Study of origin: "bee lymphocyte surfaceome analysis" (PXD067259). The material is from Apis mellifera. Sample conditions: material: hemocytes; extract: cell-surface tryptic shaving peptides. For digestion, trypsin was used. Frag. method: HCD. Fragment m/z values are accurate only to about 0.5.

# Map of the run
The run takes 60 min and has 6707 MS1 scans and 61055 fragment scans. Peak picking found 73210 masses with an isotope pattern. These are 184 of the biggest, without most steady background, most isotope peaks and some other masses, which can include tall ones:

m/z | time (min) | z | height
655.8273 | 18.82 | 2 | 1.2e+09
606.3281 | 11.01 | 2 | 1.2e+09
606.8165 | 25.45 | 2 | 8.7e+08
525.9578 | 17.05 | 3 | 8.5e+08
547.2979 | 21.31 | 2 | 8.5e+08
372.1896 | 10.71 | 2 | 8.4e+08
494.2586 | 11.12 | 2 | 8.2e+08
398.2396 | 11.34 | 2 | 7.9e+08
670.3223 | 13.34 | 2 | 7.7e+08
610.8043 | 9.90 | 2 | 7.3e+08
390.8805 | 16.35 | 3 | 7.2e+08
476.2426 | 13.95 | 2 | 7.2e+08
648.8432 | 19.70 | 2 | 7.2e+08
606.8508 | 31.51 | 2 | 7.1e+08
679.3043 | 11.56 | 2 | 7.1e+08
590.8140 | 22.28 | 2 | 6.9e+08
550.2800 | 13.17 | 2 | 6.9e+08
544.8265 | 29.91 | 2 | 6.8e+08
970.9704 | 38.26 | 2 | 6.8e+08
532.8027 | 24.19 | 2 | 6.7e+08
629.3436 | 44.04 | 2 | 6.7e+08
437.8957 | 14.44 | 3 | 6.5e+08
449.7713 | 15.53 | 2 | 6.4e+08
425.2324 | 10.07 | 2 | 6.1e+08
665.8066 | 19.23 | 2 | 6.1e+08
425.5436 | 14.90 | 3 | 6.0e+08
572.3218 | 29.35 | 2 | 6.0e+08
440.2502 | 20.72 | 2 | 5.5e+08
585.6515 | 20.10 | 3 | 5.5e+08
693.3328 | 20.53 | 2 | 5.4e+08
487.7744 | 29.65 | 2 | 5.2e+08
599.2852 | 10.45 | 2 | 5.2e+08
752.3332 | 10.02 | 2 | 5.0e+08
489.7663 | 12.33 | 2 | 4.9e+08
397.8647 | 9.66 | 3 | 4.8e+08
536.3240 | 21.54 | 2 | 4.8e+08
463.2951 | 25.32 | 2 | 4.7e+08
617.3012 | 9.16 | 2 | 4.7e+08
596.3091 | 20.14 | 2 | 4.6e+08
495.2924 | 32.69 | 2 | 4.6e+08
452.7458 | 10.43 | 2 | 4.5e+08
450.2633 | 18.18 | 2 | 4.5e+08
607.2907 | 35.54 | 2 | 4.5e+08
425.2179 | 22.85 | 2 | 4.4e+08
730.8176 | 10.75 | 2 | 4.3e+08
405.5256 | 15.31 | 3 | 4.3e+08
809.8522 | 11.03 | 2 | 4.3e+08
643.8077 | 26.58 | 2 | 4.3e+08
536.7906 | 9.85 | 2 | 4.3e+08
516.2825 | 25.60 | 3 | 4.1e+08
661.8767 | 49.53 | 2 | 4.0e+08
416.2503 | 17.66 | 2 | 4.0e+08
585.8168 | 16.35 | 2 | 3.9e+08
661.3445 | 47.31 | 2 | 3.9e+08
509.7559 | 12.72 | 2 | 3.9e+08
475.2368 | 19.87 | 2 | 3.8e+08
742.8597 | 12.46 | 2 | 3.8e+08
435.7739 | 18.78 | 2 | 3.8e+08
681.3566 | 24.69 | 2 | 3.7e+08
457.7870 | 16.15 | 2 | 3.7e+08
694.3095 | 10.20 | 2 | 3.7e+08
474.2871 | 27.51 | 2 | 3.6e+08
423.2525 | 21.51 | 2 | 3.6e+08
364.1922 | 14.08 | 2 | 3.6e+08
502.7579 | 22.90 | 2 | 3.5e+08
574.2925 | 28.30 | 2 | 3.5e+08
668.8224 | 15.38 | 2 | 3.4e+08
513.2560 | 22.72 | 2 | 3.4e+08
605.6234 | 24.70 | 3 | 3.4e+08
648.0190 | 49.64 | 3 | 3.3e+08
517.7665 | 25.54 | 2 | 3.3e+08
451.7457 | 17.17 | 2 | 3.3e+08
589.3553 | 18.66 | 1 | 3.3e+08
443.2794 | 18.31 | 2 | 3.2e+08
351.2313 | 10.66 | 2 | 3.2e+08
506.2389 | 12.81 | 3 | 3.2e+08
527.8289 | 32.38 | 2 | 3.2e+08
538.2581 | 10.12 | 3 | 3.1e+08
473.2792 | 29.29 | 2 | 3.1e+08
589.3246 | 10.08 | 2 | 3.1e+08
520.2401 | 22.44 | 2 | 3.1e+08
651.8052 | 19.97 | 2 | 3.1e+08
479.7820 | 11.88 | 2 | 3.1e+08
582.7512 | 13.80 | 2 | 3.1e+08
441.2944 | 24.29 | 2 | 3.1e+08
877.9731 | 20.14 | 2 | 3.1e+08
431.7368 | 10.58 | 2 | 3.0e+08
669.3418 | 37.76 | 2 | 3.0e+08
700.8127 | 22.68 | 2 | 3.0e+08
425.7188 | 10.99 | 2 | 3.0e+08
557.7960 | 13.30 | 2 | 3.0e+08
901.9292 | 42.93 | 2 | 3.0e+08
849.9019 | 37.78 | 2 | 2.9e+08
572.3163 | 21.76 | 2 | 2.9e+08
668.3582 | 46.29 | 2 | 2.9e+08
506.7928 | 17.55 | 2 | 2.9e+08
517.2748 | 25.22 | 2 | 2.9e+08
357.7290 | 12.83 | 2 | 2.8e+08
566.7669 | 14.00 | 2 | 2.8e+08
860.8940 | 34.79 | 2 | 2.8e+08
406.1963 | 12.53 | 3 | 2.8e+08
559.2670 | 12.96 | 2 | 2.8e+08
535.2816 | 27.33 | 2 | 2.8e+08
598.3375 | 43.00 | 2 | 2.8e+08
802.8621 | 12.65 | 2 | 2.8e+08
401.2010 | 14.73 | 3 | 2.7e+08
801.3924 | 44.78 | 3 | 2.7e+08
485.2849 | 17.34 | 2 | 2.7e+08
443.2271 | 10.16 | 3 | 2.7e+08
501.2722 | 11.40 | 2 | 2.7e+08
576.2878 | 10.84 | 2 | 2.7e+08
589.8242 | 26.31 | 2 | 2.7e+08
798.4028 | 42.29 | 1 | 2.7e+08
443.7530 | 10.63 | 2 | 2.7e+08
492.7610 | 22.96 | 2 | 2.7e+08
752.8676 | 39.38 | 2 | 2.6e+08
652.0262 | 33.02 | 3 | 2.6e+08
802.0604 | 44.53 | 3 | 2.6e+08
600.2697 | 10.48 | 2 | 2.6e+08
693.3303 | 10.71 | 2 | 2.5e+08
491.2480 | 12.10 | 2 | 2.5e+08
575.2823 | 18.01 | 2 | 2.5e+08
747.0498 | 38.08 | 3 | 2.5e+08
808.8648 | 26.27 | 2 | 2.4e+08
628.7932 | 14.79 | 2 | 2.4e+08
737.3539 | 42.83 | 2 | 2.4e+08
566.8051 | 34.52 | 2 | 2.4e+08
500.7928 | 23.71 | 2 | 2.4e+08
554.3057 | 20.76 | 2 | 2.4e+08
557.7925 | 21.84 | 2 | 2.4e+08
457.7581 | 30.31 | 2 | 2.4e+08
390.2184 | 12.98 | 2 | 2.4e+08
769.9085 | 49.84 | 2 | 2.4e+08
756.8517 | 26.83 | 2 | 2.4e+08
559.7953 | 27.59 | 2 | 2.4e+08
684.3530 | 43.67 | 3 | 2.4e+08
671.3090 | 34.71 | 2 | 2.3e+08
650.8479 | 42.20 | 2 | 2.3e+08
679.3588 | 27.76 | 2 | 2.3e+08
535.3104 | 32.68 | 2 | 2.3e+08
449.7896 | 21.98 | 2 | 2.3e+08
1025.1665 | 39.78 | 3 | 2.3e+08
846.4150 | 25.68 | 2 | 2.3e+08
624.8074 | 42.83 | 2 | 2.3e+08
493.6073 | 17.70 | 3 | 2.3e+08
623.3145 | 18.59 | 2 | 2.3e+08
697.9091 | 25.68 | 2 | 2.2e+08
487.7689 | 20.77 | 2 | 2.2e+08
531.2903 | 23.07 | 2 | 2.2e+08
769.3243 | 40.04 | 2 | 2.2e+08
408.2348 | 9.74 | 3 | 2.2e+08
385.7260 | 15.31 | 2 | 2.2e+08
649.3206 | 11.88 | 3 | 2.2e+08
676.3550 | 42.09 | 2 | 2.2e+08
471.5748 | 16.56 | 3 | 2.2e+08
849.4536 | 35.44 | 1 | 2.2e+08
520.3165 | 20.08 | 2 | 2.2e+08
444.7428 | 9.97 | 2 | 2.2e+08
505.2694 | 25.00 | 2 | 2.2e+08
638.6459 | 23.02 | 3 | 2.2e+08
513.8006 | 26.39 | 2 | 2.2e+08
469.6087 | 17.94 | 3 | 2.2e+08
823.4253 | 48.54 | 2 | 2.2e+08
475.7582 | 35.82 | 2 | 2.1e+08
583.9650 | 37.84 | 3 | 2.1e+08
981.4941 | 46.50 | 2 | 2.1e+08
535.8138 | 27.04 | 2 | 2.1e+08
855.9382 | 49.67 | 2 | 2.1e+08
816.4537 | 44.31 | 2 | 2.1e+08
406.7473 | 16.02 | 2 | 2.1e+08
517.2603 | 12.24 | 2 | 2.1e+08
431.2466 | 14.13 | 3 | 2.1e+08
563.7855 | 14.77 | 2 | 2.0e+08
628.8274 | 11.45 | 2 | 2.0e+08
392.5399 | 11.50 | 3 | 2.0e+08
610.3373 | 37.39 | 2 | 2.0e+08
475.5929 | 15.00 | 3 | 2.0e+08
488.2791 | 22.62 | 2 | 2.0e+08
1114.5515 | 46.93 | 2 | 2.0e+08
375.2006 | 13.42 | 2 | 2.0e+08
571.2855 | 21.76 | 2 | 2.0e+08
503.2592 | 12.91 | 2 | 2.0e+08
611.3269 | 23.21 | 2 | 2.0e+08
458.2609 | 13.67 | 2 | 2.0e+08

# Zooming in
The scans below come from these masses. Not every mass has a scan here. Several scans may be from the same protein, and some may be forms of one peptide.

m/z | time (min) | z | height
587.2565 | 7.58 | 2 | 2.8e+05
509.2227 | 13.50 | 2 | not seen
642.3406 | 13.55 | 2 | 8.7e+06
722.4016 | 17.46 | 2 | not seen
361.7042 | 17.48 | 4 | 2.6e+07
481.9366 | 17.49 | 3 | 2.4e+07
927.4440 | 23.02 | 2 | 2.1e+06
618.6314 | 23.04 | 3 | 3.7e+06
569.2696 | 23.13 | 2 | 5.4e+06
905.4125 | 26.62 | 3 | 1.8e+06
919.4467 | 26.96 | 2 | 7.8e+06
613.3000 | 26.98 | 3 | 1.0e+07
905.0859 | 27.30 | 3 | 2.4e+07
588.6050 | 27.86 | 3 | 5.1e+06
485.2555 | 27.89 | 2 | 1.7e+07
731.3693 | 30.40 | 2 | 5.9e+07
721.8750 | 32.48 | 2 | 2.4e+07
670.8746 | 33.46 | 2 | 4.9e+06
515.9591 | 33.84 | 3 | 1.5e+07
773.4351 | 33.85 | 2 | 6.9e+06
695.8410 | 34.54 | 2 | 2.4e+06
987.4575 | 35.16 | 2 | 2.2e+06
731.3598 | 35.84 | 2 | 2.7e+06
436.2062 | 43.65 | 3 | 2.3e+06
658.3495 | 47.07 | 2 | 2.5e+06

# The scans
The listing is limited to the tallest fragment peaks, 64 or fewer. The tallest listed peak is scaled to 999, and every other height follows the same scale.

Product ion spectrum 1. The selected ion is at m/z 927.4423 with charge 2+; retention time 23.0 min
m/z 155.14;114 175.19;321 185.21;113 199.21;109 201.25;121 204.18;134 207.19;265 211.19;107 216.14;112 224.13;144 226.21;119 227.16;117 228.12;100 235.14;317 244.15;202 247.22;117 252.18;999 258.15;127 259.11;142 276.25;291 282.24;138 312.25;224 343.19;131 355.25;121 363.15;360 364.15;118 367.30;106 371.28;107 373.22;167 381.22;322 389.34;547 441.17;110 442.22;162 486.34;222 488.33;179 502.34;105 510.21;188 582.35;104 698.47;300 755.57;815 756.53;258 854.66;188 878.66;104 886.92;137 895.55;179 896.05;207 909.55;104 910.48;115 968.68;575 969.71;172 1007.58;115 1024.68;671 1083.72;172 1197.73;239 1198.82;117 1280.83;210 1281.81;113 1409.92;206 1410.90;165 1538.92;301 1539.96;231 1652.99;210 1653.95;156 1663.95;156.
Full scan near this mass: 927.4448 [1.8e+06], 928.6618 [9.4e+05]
Marked peaks:
- y1 +R, 175.19
- y2 +T, 276.25
- y3 +I, 389.34
- y4 +V, 488.33
- y6 +PL, 698.47
- y7 +G, 755.57
- y8 +V, 854.66
- y9 +N, 968.68
- y10 +D, 1083.72
- y11 +N, 1197.73
- b2 +HN, 252.18
- b3 +E, 381.22
- b4 +E, 510.21
- y2-18, 258.15
- y2-17, 259.11
- y3-18, 371.28
- b2-17, 235.14
- b3-18, 363.15
- a2, 224.13
- y7 M+1, 756.53
- y9 M+1, 969.71
- y11 M+1, 1198.82
Suggested sequence: HNEEM[+15.9949]NDNVGPLVITR
Posterior probability: 99%
Could also be: none found

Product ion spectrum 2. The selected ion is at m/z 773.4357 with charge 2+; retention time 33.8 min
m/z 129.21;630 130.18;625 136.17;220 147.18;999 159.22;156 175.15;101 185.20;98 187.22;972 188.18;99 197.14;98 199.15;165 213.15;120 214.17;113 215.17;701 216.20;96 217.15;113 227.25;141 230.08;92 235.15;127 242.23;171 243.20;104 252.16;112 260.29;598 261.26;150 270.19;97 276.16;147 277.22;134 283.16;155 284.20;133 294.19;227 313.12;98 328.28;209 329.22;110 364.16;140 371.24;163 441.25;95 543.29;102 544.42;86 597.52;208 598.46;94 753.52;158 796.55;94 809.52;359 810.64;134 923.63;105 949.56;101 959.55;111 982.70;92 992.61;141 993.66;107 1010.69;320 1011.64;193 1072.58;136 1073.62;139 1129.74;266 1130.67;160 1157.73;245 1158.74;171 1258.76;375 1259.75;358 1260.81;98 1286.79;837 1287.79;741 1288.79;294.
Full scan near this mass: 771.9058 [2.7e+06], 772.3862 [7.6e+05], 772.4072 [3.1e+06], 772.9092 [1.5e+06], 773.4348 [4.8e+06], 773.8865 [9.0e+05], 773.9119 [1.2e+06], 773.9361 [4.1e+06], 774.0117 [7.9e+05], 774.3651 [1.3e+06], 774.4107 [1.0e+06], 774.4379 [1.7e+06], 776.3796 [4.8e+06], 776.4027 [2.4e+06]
Marked peaks:
- y1 +K, 147.18
- y2 +I, 260.29
- y8, 949.56
- b2 +TL, 215.17
- b3 +I, 328.28
- b4 +I, 441.25
- b5 +R, 597.52
- b7 +PD, 809.52
- b8 +N, 923.63
- b9 +S, 1010.69
- b10 +F, 1157.73
- b11 +E, 1286.79
- y1-18, 129.21
- y2-18, 242.23
- b2-18, 197.14
- b9-18, 992.61
- a2, 187.22
- a9, 982.70
- a10, 1129.74
- b5 M+1, 598.46
- b7 M+1, 810.64
- b9 M+1, 1011.64
- b10 M+1, 1158.74
- b11 M+1, 1287.79
Suggested sequence: TLIIRPDNSFEIK
Posterior probability: 99%
Could also be: none found

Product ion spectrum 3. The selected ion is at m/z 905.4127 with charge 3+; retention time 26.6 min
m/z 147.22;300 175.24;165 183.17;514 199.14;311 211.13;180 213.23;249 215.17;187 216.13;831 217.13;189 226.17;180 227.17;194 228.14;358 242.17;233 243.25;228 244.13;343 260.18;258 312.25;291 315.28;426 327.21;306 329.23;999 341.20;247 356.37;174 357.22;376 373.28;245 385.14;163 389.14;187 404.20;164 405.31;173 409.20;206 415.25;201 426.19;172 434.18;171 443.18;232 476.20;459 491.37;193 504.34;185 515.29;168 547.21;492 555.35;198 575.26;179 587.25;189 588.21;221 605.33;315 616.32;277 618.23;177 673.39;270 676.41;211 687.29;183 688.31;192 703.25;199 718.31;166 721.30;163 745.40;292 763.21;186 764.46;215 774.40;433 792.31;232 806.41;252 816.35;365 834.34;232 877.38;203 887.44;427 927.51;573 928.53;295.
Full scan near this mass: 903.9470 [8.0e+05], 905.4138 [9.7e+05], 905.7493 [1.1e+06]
Marked peaks:
- y1 +R, 175.24
- y3 +GP, 329.23
- y6 +GSD, 588.21
- y9 +PEI, 927.51
- y15^2, 816.35
- b2 +LN, 228.14
- b3 +E, 357.22
- y4-18, 426.19
- b2-17, 211.13
- y9 M+1, 928.53
Suggested sequence: LNENEEIIESEEN[+0.9840]DKPEIGSDGPR
Posterior probability: 55%
Could also be: LNEN[+0.9840]EEIIESEENDKPEIGSDGPR (prob. 20%)
Localization is not certain.

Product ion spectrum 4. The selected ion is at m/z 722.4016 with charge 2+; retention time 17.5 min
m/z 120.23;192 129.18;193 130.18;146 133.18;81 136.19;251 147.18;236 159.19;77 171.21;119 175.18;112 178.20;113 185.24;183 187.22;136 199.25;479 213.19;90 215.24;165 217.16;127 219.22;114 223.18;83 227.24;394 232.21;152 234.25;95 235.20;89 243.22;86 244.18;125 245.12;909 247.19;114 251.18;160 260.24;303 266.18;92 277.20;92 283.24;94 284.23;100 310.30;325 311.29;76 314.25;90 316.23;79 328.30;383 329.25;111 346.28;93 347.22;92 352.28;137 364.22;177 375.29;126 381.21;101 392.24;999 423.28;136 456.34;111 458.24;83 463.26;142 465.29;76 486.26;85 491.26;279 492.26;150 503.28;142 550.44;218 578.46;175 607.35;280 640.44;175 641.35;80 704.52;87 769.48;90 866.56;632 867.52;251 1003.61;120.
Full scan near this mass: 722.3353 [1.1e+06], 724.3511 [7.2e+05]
Marked peaks:
- y1 +K, 147.18
- y2 +L, 260.24
- y3 +D, 375.29
- y4 +Q, 503.28
- y5 +H, 640.44
- y6 +E, 769.48
- y7 +P, 866.56
- y8 +H, 1003.61
- b2 +LL, 227.24
- b3 +T, 328.30
- b5 +LH, 578.46
- y1-18, 129.18
- y2-17, 243.22
- b3-18, 310.30
- b4-18, 423.28
- a2, 199.25
- a5, 550.44
- y5 M+1, 641.35
- y7 M+1, 867.52
Suggested sequence: LLTLHPEHQDLK
Posterior probability: 99%
Could also be: none found

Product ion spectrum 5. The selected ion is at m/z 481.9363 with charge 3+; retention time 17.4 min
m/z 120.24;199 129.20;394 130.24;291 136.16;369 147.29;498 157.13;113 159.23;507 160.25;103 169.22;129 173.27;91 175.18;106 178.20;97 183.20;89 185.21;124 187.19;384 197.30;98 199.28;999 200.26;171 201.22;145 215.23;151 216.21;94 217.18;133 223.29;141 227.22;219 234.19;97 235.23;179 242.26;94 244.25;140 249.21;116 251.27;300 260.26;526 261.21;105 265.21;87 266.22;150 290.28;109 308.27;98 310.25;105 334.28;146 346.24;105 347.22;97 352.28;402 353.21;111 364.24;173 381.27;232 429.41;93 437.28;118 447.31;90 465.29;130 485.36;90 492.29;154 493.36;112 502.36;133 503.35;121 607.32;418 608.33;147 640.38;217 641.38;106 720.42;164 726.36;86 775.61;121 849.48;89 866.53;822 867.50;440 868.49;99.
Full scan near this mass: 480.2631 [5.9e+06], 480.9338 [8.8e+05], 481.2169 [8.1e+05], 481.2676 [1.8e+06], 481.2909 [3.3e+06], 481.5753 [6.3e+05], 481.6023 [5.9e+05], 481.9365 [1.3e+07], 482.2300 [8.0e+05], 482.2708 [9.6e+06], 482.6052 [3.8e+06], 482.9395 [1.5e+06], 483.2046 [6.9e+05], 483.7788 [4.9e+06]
The same neutral mass as scan 4, at another charge and at about the same time. Recurring here: that scan's b2, y1, y2, y4, y5 and y7.
Marked peaks:
- y1 +K, 147.29
- y2 +L, 260.26
- y4 +QD, 503.35
- y5 +H, 640.38
- y7 +PE, 866.53
- y8^2 +H, 502.36
- b2 +LL, 227.22
- y1-18, 129.20
- y2-18, 242.26
- y4-18, 485.36
- y7-17, 849.48
- b3-18, 310.25
- a2, 199.28
- y5 M+1, 641.38
- y7 M+1, 867.50
Suggested sequence: LLTLHPEHQDLK
Posterior probability: 99%
Could also be: none found

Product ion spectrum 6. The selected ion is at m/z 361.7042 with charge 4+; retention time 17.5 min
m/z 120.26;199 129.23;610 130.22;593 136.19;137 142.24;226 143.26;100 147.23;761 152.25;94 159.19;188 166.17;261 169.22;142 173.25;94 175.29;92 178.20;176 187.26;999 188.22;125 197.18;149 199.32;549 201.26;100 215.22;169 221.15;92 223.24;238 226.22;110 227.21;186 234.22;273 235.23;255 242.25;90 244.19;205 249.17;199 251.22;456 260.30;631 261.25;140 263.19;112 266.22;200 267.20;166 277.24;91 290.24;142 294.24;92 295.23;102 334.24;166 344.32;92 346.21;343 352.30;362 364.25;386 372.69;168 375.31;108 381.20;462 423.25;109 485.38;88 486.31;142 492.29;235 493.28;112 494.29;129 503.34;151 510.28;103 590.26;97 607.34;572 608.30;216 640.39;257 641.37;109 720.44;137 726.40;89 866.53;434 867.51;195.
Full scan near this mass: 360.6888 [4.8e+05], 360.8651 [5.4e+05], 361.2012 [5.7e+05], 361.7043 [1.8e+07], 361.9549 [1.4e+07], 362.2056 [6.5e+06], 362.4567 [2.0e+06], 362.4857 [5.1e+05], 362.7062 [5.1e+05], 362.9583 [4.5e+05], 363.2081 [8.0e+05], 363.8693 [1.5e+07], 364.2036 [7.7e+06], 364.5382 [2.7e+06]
Same neutral mass as scan 5, in a different charge state and at about the same time. The peaks in common include that scan's b2, y1, y2, y4, y5 and y7.
Marked peaks:
- y1 +K, 147.23
- y2 +L, 260.30
- y3 +D, 375.31
- y4 +Q, 503.34
- y5 +H, 640.39
- y7 +PE, 866.53
- b2 +LL, 227.21
- y1-18, 129.23
- y2-18, 242.25
- y4-18, 485.38
- y4-17, 486.31
- a2, 199.32
- y5 M+1, 641.37
- y7 M+1, 867.51
Suggested sequence: LLTLHPEHQDLK
Posterior probability: 99%
Could also be: none found

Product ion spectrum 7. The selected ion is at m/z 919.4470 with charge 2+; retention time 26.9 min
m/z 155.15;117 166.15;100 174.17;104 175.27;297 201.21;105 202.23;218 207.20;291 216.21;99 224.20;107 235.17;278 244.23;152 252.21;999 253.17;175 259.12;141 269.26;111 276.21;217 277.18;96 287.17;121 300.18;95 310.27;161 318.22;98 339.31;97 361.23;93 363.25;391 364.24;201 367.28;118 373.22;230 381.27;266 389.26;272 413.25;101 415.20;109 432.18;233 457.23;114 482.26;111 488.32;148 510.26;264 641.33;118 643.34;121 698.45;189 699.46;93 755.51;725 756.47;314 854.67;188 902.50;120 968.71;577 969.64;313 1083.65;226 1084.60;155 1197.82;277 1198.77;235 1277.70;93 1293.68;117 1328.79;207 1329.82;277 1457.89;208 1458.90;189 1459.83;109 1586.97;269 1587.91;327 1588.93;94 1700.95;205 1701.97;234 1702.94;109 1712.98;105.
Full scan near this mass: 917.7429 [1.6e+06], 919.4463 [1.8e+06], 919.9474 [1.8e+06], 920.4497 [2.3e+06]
Compared with scan 1, the neutral mass is about 15.99 Da lighter. Shared peaks include scan 1's y1, y2, y3, y4, y6, y8, y9 and y11.
Marked peaks:
- y1 +R, 175.27
- y2 +T, 276.21
- y3 +I, 389.26
- y4 +V, 488.32
- y6 +PL, 698.45
- y8 +VG, 854.67
- y9 +N, 968.71
- y11 +ND, 1197.82
- y12 +M, 1328.79
- y13 +E, 1457.89
- y14 +E, 1586.97
- y15 +N, 1700.95
- b2 +HN, 252.21
- b3 +E, 381.27
- b4 +E, 510.26
- b5 +M, 641.33
- b2-17, 235.17
- b3-18, 363.25
- a2, 224.20
- a4, 482.26
- y7 or b6, 755.51
- y10 or b9, 1083.65
- y6 M+1, 699.46
- y9 M+1, 969.64
- y11 M+1, 1198.77
- y13 M+1, 1458.90
- y14 M+1, 1587.91
- y15 M+1, 1701.97
Suggested sequence: HNEEMNDNVGPLVITR
Posterior probability: 99%
Could also be: none found

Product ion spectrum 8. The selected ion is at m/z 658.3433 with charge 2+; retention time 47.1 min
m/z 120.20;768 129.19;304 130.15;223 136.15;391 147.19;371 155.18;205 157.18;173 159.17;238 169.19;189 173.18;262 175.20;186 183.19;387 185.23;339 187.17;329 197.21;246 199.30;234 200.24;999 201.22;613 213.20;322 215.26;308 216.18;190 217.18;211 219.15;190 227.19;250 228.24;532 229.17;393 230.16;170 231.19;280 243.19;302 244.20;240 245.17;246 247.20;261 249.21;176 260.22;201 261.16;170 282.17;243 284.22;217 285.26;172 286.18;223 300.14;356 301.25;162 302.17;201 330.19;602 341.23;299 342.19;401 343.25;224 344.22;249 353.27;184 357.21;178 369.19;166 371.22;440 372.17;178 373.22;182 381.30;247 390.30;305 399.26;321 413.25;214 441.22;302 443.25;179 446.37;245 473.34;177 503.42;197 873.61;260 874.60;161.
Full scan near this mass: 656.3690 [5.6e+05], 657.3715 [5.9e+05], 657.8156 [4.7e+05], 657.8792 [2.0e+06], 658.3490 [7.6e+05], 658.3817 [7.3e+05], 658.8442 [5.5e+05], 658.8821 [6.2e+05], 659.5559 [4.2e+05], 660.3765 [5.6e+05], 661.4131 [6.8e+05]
Marked peaks: no assignments
Suggested sequence: none found

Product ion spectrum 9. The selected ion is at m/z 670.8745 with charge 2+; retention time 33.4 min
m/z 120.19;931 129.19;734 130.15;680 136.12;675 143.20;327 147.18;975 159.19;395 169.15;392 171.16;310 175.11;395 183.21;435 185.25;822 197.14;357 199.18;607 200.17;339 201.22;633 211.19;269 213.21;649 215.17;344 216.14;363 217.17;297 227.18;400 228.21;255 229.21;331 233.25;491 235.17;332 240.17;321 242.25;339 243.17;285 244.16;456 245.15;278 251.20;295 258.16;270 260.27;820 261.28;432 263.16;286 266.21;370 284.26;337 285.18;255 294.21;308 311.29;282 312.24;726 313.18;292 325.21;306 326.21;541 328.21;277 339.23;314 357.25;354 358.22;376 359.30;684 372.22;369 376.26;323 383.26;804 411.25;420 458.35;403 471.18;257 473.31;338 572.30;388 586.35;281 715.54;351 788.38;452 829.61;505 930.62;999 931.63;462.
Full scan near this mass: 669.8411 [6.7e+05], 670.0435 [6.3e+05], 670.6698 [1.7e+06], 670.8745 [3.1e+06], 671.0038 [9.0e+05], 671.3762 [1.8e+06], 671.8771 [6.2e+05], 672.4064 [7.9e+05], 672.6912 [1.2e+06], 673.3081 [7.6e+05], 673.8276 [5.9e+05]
Marked peaks:
- y1 +K, 147.18
- y2 +L, 260.27
- y3 +V, 359.30
- y4 +V, 458.35
- y5 +Q, 586.35
- y6 +E, 715.54
- y7 +N, 829.61
- y8 +T, 930.62
- b2 +[-17.0265]-QS, 199.18
- b3 +L, 312.24
- b4 +V, 411.25
- y1-18, 129.19
- y2-18, 242.25
- b3-18, 294.21
- a2, 171.16
- a3, 284.26
- y8 M+1, 931.63
Suggested sequence: [-17.0265]-QSLVTNEQVVLK
Posterior probability: 99%
Could also be: none found

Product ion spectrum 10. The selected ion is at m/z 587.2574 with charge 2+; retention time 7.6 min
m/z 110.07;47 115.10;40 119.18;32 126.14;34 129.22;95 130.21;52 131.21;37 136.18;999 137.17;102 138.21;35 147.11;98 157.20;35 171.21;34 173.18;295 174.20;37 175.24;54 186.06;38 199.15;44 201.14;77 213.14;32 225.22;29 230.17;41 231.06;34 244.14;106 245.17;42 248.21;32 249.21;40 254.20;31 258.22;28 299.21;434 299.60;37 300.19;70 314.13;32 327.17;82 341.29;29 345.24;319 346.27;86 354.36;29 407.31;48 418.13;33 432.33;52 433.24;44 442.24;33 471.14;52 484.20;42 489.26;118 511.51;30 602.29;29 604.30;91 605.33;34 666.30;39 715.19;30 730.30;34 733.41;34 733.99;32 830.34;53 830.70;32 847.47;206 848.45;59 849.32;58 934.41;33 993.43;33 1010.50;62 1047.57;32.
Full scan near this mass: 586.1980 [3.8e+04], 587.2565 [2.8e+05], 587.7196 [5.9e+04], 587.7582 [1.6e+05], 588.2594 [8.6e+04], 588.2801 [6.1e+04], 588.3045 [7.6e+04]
Marked peaks:
- y1 +K, 147.11
- y2 +T, 248.21
- y3 +P, 345.24
- y4 +S, 432.33
- y5 +G, 489.26
- y6 +D, 604.30
- y7 +E, 733.41
- y8 +N, 847.47
- b2 +YY, 327.17
- y1-18, 129.22
- y2-18, 230.17
- y8-17, 830.34
- y9-17, 993.43
- a2, 299.21
- y6 M+1, 605.33
- y8 M+1, 848.45
Suggested sequence: YYNEDGSPTK
Posterior probability: 99%
Could also be: none found

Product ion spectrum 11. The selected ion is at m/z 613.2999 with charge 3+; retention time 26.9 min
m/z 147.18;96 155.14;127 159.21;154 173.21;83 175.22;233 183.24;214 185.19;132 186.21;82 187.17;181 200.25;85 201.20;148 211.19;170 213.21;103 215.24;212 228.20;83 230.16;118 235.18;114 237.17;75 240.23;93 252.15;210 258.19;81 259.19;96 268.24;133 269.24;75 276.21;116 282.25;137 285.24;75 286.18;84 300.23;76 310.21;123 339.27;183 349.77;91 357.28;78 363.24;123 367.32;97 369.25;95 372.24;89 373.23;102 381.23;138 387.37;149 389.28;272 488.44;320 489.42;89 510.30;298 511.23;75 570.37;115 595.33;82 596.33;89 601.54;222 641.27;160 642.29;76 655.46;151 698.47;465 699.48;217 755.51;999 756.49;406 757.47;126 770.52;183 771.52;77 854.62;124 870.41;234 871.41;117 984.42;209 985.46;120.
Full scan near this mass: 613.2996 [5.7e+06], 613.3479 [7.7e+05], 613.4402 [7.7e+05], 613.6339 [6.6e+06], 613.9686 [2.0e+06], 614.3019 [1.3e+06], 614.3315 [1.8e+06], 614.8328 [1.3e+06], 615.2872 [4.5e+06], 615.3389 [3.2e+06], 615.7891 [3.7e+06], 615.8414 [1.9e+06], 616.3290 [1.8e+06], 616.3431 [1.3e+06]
Same neutral mass as scan 7, in a different charge state and at about the same time. Recurring here: that scan's b4, b5, y1, y2, y3, y4, y6 and y8.
Marked peaks:
- y1 +R, 175.22
- y2 +T, 276.21
- y3 +I, 389.28
- y4 +V, 488.44
- y5 +L, 601.54
- y6 +P, 698.47
- y6^2, 349.77
- y7 +G, 755.51
- y8 +V, 854.62
- b2 +HN, 252.15
- b3 +E, 381.23
- b4 +E, 510.30
- b5 +M, 641.27
- b7 +ND, 870.41
- b8 +N, 984.42
- y2-18, 258.19
- y2-17, 259.19
- b2-17, 235.18
- b3-18, 363.24
- y4 M+1, 489.42
- b4 M+1, 511.23
- b5 M+1, 642.29
- y6 M+1, 699.48
- y7 M+1, 756.49
- b7 M+1, 871.41
- b8 M+1, 985.46
Suggested sequence: HNEEMNDNVGPLVITR
Posterior probability: 99%
Could also be: none found

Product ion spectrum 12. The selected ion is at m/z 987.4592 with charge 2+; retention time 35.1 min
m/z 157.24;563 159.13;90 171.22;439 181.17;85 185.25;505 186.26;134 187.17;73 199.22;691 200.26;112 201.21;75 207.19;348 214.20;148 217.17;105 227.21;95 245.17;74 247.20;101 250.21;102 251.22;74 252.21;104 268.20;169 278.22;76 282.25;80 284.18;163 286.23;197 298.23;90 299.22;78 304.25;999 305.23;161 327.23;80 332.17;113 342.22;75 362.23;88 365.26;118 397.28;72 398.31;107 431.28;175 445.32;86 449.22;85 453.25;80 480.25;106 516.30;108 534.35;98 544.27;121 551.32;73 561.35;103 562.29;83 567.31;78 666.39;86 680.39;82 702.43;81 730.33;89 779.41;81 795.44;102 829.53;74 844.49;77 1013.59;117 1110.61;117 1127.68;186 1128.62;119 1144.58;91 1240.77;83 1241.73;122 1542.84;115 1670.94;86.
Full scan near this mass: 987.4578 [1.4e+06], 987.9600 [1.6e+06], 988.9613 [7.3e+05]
Marked peaks:
- y2 +TS, 207.19
- y3 +P, 304.25
- b2 +AI, 185.25
- b3 +V, 284.18
- b4 +N, 398.31
- b5 +Y, 561.35
- b9, 1013.59
- b10 +N, 1127.68
- b11 +L, 1240.77
- b15, 1670.94
- y3-18, 286.23
- y8-18, 829.53
- b5-17, 544.27
- b10-17, 1110.61
- a2, 157.24
- b10 M+1, 1128.62
Suggested sequence: AIVNYSDLHNLADDEPTS
Posterior probability: 99%
Could also be: none found

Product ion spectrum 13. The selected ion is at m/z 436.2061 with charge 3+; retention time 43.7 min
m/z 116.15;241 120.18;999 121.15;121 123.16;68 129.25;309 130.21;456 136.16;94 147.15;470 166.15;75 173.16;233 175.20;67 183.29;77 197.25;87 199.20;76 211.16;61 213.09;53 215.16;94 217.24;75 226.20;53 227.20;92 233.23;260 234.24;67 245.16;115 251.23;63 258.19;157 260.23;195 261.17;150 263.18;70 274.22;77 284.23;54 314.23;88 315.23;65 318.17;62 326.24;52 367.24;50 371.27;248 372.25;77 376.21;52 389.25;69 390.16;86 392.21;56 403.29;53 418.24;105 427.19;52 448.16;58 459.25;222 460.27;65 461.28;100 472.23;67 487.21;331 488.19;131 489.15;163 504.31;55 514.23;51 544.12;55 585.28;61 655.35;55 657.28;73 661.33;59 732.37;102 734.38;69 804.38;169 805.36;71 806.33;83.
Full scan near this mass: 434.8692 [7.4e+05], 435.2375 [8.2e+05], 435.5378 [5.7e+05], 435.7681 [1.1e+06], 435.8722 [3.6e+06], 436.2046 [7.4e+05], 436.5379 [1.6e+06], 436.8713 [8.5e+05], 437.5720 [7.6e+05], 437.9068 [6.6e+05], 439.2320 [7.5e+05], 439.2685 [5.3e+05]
Marked peaks: no assignments
Suggested sequence: no reliable match

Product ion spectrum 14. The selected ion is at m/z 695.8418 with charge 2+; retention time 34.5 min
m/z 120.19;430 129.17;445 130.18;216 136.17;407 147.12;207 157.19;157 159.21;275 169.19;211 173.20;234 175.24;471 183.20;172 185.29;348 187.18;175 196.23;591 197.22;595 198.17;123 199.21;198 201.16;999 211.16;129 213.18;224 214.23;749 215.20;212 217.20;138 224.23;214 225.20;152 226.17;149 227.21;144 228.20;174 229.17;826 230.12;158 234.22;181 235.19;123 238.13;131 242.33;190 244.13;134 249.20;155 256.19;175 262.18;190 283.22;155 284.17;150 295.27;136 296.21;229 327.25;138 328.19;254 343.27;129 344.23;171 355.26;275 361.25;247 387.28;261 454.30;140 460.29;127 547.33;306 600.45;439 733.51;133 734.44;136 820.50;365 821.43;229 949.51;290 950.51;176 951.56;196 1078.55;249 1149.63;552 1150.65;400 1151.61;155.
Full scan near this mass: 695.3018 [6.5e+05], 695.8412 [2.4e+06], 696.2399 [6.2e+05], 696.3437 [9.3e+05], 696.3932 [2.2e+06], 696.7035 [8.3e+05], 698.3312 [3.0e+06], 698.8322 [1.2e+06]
Marked peaks:
- y1 +R, 175.24
- y2 +W, 361.25
- y3 +V, 460.29
- y4 +S, 547.33
- y5 +W, 733.51
- y6 +S, 820.50
- y7 +E, 949.51
- y8 +E, 1078.55
- y9 +A, 1149.63
- b2 +QI, 242.33
- y1-18, 157.19
- y2-18, 343.27
- y2-17, 344.23
- b2-18, 224.23
- b3-18, 295.27
- b3-17, 296.21
- a2, 214.23
- immonium W, 159.21
- y6 M+1, 821.43
- y7 M+1, 950.51
- y9 M+1, 1150.65
Suggested sequence: QIAEESWSVWR
Posterior probability: 99%
Could also be: none found

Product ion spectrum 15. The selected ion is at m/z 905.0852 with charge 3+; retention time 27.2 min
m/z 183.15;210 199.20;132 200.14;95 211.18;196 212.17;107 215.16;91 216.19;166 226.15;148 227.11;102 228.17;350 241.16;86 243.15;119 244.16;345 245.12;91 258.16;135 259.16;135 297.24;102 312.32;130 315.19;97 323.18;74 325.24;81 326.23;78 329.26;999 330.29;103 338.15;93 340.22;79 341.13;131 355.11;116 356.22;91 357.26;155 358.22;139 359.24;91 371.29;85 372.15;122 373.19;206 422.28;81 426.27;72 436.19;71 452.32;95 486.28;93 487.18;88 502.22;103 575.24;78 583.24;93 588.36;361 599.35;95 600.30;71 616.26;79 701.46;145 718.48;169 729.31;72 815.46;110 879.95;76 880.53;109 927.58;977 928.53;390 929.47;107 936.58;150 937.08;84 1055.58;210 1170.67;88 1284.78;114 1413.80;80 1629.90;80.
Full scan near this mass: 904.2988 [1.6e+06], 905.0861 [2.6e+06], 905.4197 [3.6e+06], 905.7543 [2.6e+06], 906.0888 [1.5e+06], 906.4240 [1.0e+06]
Marked peaks:
- y3 +GPR, 329.26
- y6 +GSD, 588.36
- y7 +I, 701.46
- y9 +PE, 927.58
- y10 +K, 1055.58
- y11 +D, 1170.67
- y12 +N, 1284.78
- y13 +E, 1413.80
- y15 +SE, 1629.90
- y15^2, 815.46
- y16^2 +E, 879.95
- y17^2 +I, 936.58
- b2 +LN, 228.17
- b3 +E, 357.26
- b5 +NE, 600.30
- b6 +E, 729.31
- y3-17, 312.32
- y4-18, 426.27
- b2-17, 211.18
- b3-17, 340.22
- b5-17, 583.24
- y9 M+1, 928.53
Suggested sequence: LNENEEIIESEENDKPEIGSDGPR
Posterior probability: 99%
Could also be: none found

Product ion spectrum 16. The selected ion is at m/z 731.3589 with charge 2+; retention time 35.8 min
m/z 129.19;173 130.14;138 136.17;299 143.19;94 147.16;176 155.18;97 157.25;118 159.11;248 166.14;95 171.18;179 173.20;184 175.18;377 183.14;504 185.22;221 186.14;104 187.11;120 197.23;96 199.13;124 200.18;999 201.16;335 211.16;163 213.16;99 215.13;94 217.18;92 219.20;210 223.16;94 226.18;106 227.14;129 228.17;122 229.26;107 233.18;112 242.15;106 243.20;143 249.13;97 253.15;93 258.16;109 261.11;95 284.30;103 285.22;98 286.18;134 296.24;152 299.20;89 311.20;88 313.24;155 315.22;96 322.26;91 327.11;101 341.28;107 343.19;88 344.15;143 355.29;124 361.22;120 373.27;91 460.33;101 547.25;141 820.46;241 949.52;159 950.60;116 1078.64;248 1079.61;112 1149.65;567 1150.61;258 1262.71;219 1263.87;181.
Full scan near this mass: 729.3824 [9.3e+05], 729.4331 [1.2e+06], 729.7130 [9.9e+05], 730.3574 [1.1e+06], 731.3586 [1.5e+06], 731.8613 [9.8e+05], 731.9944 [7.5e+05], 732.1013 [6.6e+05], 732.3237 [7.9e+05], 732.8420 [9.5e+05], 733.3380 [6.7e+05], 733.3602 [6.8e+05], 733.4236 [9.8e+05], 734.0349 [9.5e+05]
Compared with scan 14, this peptide measures about 71.03 Da heavier. The peaks in common include that scan's y1, y2, y3, y4, y6, y7, y8 and y9. Moved by the same mass: scan 14's b2 to 313.24 (b3 here).
Marked peaks:
- y1 +R, 175.18
- y2 +W, 361.22
- y3 +V, 460.33
- y4 +S, 547.25
- y6 +SW, 820.46
- y7 +E, 949.52
- y8 +E, 1078.64
- y9 +A, 1149.65
- y10 +I, 1262.71
- b2 +AQ, 200.18
- b3 +I, 313.24
- y2-18, 343.19
- b2-17, 183.14
- b3-17, 296.24
- immonium W, 159.11
- y7 M+1, 950.60
- y8 M+1, 1079.61
- y9 M+1, 1150.61
- y10 M+1, 1263.87
Suggested sequence: AQIAEESWSVWR
Posterior probability: 99%
Could also be: none found

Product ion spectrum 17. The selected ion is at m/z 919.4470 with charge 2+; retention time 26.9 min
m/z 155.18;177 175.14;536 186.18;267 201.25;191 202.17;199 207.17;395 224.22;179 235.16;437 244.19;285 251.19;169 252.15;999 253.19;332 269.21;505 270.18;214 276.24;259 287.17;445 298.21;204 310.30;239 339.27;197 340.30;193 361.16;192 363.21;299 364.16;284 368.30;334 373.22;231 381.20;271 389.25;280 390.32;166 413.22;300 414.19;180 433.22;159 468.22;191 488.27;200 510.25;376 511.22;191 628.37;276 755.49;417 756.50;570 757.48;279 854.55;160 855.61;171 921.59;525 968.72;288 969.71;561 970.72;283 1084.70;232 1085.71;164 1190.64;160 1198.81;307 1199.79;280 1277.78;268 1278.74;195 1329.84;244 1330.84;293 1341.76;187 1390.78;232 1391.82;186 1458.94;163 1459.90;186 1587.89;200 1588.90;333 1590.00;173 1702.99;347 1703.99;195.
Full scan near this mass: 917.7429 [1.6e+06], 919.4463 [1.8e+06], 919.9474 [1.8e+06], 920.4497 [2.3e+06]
Same precursor as scan 7 and at about the same time. Recurring here: that scan's b3, b4, y1, y2, y3, y4, y8 and y9.
Marked peaks:
- y1 +R, 175.14
- y2 +T, 276.24
- y3 +I, 389.25
- y4 +V, 488.27
- y7 +GPL, 755.49
- y8 +V, 854.55
- y9 +N, 968.72
- b2 +HN, 252.15
- b3 +E, 381.20
- b4 +E, 510.25
- b2-17, 235.16
- b3-18, 363.21
- a2, 224.22
Suggested sequence: HNEEMNDNVGPLVITR
Posterior probability: 99%
Could also be: none found

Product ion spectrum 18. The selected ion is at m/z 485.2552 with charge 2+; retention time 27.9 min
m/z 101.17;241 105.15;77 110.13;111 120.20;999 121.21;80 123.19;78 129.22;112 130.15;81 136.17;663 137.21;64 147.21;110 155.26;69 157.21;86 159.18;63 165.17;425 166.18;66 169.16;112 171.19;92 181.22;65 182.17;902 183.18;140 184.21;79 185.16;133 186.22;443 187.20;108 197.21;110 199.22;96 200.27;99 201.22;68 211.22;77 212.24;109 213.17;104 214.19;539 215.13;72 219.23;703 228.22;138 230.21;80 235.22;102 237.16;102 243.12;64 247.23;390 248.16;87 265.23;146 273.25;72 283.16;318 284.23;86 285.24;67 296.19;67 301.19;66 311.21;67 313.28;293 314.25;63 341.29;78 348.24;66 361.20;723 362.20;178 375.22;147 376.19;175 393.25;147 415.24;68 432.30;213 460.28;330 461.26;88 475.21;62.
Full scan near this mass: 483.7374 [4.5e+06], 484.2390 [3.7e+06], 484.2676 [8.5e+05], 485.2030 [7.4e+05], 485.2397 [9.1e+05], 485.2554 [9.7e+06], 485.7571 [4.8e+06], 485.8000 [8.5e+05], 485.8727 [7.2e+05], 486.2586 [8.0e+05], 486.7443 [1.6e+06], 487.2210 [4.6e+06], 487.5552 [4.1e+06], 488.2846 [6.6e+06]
Marked peaks: no assignments
Suggested sequence: no reliable match

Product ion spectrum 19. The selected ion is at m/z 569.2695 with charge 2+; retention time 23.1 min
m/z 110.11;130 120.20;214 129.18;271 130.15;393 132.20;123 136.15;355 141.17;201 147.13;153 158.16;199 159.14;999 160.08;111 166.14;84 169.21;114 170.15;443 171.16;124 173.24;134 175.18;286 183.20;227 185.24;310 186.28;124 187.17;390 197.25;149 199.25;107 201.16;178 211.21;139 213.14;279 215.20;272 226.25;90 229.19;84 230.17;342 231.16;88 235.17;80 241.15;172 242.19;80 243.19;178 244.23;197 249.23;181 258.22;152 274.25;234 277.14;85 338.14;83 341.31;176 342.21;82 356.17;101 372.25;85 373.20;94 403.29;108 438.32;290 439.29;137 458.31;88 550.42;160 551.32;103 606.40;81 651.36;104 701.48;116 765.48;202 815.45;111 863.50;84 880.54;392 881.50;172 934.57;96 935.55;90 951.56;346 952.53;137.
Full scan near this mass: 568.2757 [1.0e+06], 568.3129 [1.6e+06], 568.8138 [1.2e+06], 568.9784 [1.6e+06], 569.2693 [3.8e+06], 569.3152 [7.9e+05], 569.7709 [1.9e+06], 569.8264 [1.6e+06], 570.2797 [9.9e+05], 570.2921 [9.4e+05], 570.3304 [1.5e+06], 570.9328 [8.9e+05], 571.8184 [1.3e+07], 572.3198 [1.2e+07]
Marked peaks:
- y1 +R, 175.18
- y2 +V, 274.25
- y3 +E, 403.29
- y4 +F, 550.42
- y5 +T, 651.36
- y6 +N, 765.48
- y7 +D, 880.54
- y8 +A, 951.56
- b2 +WA, 258.22
- b3 +D, 373.20
- y1-17, 158.16
- y7-17, 863.50
- a2, 230.17
- immonium F, 120.20
- y7 M+1, 881.50
- y8 M+1, 952.53
Suggested sequence: WADNTFEVR
Posterior probability: 99%
Could also be: none found

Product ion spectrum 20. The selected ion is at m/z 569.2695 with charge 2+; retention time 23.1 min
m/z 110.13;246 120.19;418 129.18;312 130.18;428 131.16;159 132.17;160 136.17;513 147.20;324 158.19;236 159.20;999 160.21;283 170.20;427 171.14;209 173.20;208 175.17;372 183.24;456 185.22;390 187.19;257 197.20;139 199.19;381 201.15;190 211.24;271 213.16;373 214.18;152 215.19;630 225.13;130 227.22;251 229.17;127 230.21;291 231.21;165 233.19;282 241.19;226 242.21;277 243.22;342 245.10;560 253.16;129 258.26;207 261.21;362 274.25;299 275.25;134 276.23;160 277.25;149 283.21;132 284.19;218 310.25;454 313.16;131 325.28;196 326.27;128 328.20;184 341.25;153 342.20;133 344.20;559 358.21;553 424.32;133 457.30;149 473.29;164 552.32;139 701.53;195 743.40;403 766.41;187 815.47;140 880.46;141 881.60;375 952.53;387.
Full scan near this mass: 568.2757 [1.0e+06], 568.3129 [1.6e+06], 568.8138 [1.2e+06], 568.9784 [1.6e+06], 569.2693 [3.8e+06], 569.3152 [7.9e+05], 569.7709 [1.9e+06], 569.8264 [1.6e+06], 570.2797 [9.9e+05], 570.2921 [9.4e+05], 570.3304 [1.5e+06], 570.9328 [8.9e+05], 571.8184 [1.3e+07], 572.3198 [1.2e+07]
Same precursor as scan 19 and at about the same time. Recurring here: scan 19's b2, y1, y2 and y7.
Marked peaks:
- y1 +R, 175.17
- y2 +V, 274.25
- y7, 880.46
- b2 +WA, 258.26
- a2, 230.21
- immonium F, 120.19
Suggested sequence: WADNTFEVR
Posterior probability: 70%
Could also be: none found

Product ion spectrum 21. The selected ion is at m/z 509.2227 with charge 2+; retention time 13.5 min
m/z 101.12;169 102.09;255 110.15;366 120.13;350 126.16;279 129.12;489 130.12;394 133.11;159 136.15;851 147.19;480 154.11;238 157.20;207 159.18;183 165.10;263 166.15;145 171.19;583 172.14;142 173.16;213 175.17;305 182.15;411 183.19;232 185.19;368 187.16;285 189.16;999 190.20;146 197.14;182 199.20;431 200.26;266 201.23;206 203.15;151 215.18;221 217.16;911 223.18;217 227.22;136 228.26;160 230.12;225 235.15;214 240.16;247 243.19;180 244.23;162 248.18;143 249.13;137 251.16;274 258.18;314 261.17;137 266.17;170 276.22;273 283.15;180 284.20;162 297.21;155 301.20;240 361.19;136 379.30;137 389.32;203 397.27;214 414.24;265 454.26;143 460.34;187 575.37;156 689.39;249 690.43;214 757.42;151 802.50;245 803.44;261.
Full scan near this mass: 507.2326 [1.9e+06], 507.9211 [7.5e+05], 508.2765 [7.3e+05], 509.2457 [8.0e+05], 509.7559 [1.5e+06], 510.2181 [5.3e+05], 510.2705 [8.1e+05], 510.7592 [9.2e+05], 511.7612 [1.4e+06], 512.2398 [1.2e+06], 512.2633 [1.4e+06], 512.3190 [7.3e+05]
Marked peaks: no assignments
Suggested sequence: none found

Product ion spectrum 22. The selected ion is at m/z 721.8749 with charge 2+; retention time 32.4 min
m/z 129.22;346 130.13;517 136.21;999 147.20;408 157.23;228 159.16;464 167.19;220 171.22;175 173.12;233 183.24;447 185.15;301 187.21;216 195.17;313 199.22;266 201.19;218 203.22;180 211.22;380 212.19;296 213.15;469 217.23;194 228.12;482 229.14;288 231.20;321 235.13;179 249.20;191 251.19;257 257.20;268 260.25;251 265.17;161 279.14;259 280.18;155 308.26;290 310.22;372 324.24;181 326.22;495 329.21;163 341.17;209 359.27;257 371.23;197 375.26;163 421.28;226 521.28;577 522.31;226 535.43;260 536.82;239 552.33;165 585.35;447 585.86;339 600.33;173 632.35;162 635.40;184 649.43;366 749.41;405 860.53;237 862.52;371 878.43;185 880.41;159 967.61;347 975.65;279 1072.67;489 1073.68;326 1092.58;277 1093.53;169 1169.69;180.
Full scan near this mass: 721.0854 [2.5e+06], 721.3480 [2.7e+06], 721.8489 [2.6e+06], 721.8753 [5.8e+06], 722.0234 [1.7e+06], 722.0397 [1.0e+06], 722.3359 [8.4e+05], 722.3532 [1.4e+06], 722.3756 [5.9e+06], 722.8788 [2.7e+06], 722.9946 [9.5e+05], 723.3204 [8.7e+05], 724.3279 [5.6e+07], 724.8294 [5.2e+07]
Marked peaks:
- y1 +K, 147.20
- y2 +Y, 310.22
- y4 +PN, 521.28
- y5 +N, 635.40
- y6 +N, 749.41
- y6^2, 375.26
- y7 +I, 862.52
- y8 +L, 975.65
- y9 +P, 1072.67
- y9^2, 536.82
- y10 +P, 1169.69
- y10^2, 585.35
- b3 +WSP, 371.23
- y1-18, 129.22
- immonium Y, 136.21
- y4 M+1, 522.31
- y9 M+1, 1073.68
Suggested sequence: WSPPLINNPNYK
Posterior probability: 99%
Could also be: none found

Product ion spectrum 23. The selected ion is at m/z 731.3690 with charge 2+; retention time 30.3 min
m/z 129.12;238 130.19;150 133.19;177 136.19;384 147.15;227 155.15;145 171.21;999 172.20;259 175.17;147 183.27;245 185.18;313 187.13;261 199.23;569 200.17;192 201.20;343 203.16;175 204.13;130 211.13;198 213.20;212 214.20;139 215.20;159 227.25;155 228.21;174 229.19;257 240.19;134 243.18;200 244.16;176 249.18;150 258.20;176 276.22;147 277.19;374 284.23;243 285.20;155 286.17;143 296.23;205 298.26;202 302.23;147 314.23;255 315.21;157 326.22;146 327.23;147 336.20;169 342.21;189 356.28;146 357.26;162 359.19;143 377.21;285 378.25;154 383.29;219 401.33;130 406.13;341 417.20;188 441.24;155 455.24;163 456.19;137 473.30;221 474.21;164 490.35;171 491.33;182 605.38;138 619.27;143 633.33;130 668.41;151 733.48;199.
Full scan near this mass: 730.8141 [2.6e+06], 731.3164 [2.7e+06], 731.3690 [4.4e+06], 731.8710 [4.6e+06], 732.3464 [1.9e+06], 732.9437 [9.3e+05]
Marked peaks:
- y1 +K, 147.15
- y2 +E, 276.22
- y3 +T, 377.21
- y4 +I, 490.35
- y5 +D, 605.38
- b2 +VV, 199.23
- b3 +D, 314.23
- b4 +S, 401.33
- y1-18, 129.12
- b3-18, 296.23
- b4-18, 383.29
- a2, 171.21
Suggested sequence: VVDSVDIEDITEK
Posterior probability: 99%
Could also be: none found

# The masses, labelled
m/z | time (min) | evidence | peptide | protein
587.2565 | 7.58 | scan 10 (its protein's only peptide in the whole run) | YYNEDGSPTK | Neuferricin (A0A7M7GVS7) (rests on one peptide)
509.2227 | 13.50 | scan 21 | unknown | -
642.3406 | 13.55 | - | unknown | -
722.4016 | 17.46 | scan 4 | LLTLHPEHQDLK | Calnexin isoform X2 (A0A7M7GLQ3)
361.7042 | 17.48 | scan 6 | LLTLHPEHQDLK | Calnexin isoform X2 (A0A7M7GLQ3)
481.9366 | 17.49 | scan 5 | LLTLHPEHQDLK | Calnexin isoform X2 (A0A7M7GLQ3)
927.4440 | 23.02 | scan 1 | HNEEM[+15.9949]NDNVGPLVITR | CDGSH iron-sulfur domain-containing protein 2 homologue (A0A7M7GMV3)
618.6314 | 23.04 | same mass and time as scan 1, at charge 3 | HNEEM[+15.9949]NDNVGPLVITR | CDGSH iron-sulfur domain-containing protein 2 homologue (A0A7M7GMV3)
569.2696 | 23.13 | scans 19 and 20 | WADNTFEVR | Calnexin isoform X2 (A0A7M7GLQ3)
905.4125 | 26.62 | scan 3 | LNENEEIIESEEN[+0.9840]DKPEIGSDGPR (uncertain) | Calnexin isoform X2 (A0A7M7GLQ3), if the peptide is right
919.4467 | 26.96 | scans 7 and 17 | HNEEMNDNVGPLVITR | CDGSH iron-sulfur domain-containing protein 2 homologue (A0A7M7GMV3)
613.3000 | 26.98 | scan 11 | HNEEMNDNVGPLVITR | CDGSH iron-sulfur domain-containing protein 2 homologue (A0A7M7GMV3)
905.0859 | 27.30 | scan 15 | LNENEEIIESEENDKPEIGSDGPR | Calnexin isoform X2 (A0A7M7GLQ3)
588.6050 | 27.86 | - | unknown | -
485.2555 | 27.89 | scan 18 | unknown | -
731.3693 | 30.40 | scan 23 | VVDSVDIEDITEK | CDGSH iron-sulfur domain-containing protein 2 homologue (A0A7M7GMV3)
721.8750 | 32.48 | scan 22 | WSPPLINNPNYK | Calnexin isoform X2 (A0A7M7GLQ3)
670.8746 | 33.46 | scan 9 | [-17.0265]-QSLVTNEQVVLK | Calnexin isoform X2 (A0A7M7GLQ3)
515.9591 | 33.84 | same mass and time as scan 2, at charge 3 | TLIIRPDNSFEIK | Calnexin isoform X2 (A0A7M7GLQ3)
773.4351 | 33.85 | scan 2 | TLIIRPDNSFEIK | Calnexin isoform X2 (A0A7M7GLQ3)
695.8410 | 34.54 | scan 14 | QIAEESWSVWR | Calnexin isoform X2 (A0A7M7GLQ3)
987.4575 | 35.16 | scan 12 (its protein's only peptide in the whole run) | AIVNYSDLHNLADDEPTS | protein-tyrosine-phosphatase (A0A7M7MVA0) (rests on one peptide)
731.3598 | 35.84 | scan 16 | AQIAEESWSVWR | Calnexin isoform X2 (A0A7M7GLQ3)
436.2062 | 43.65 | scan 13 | unknown | -
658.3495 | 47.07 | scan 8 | unknown | -

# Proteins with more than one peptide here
- Scans 1, 7, 11, 17 and 23: 2 peptides of CDGSH iron-sulfur domain-containing protein 2 homologue (410636, A0A7M7GMV3). These scans cover residues 83-95 and 117-132 of its 135 residues.
- Scans 2, 4, 5, 6, 9, 14, 15, 16, 19 and 22: 8 peptides of Calnexin isoform X2 (552528, A0A7M7GLQ3). These scans cover residues 147-158, 220-232, 364-375, 431-439, 441-452, 499-510 and 530-553 of its 560 residues. Scans 3 and 20 may belong here too.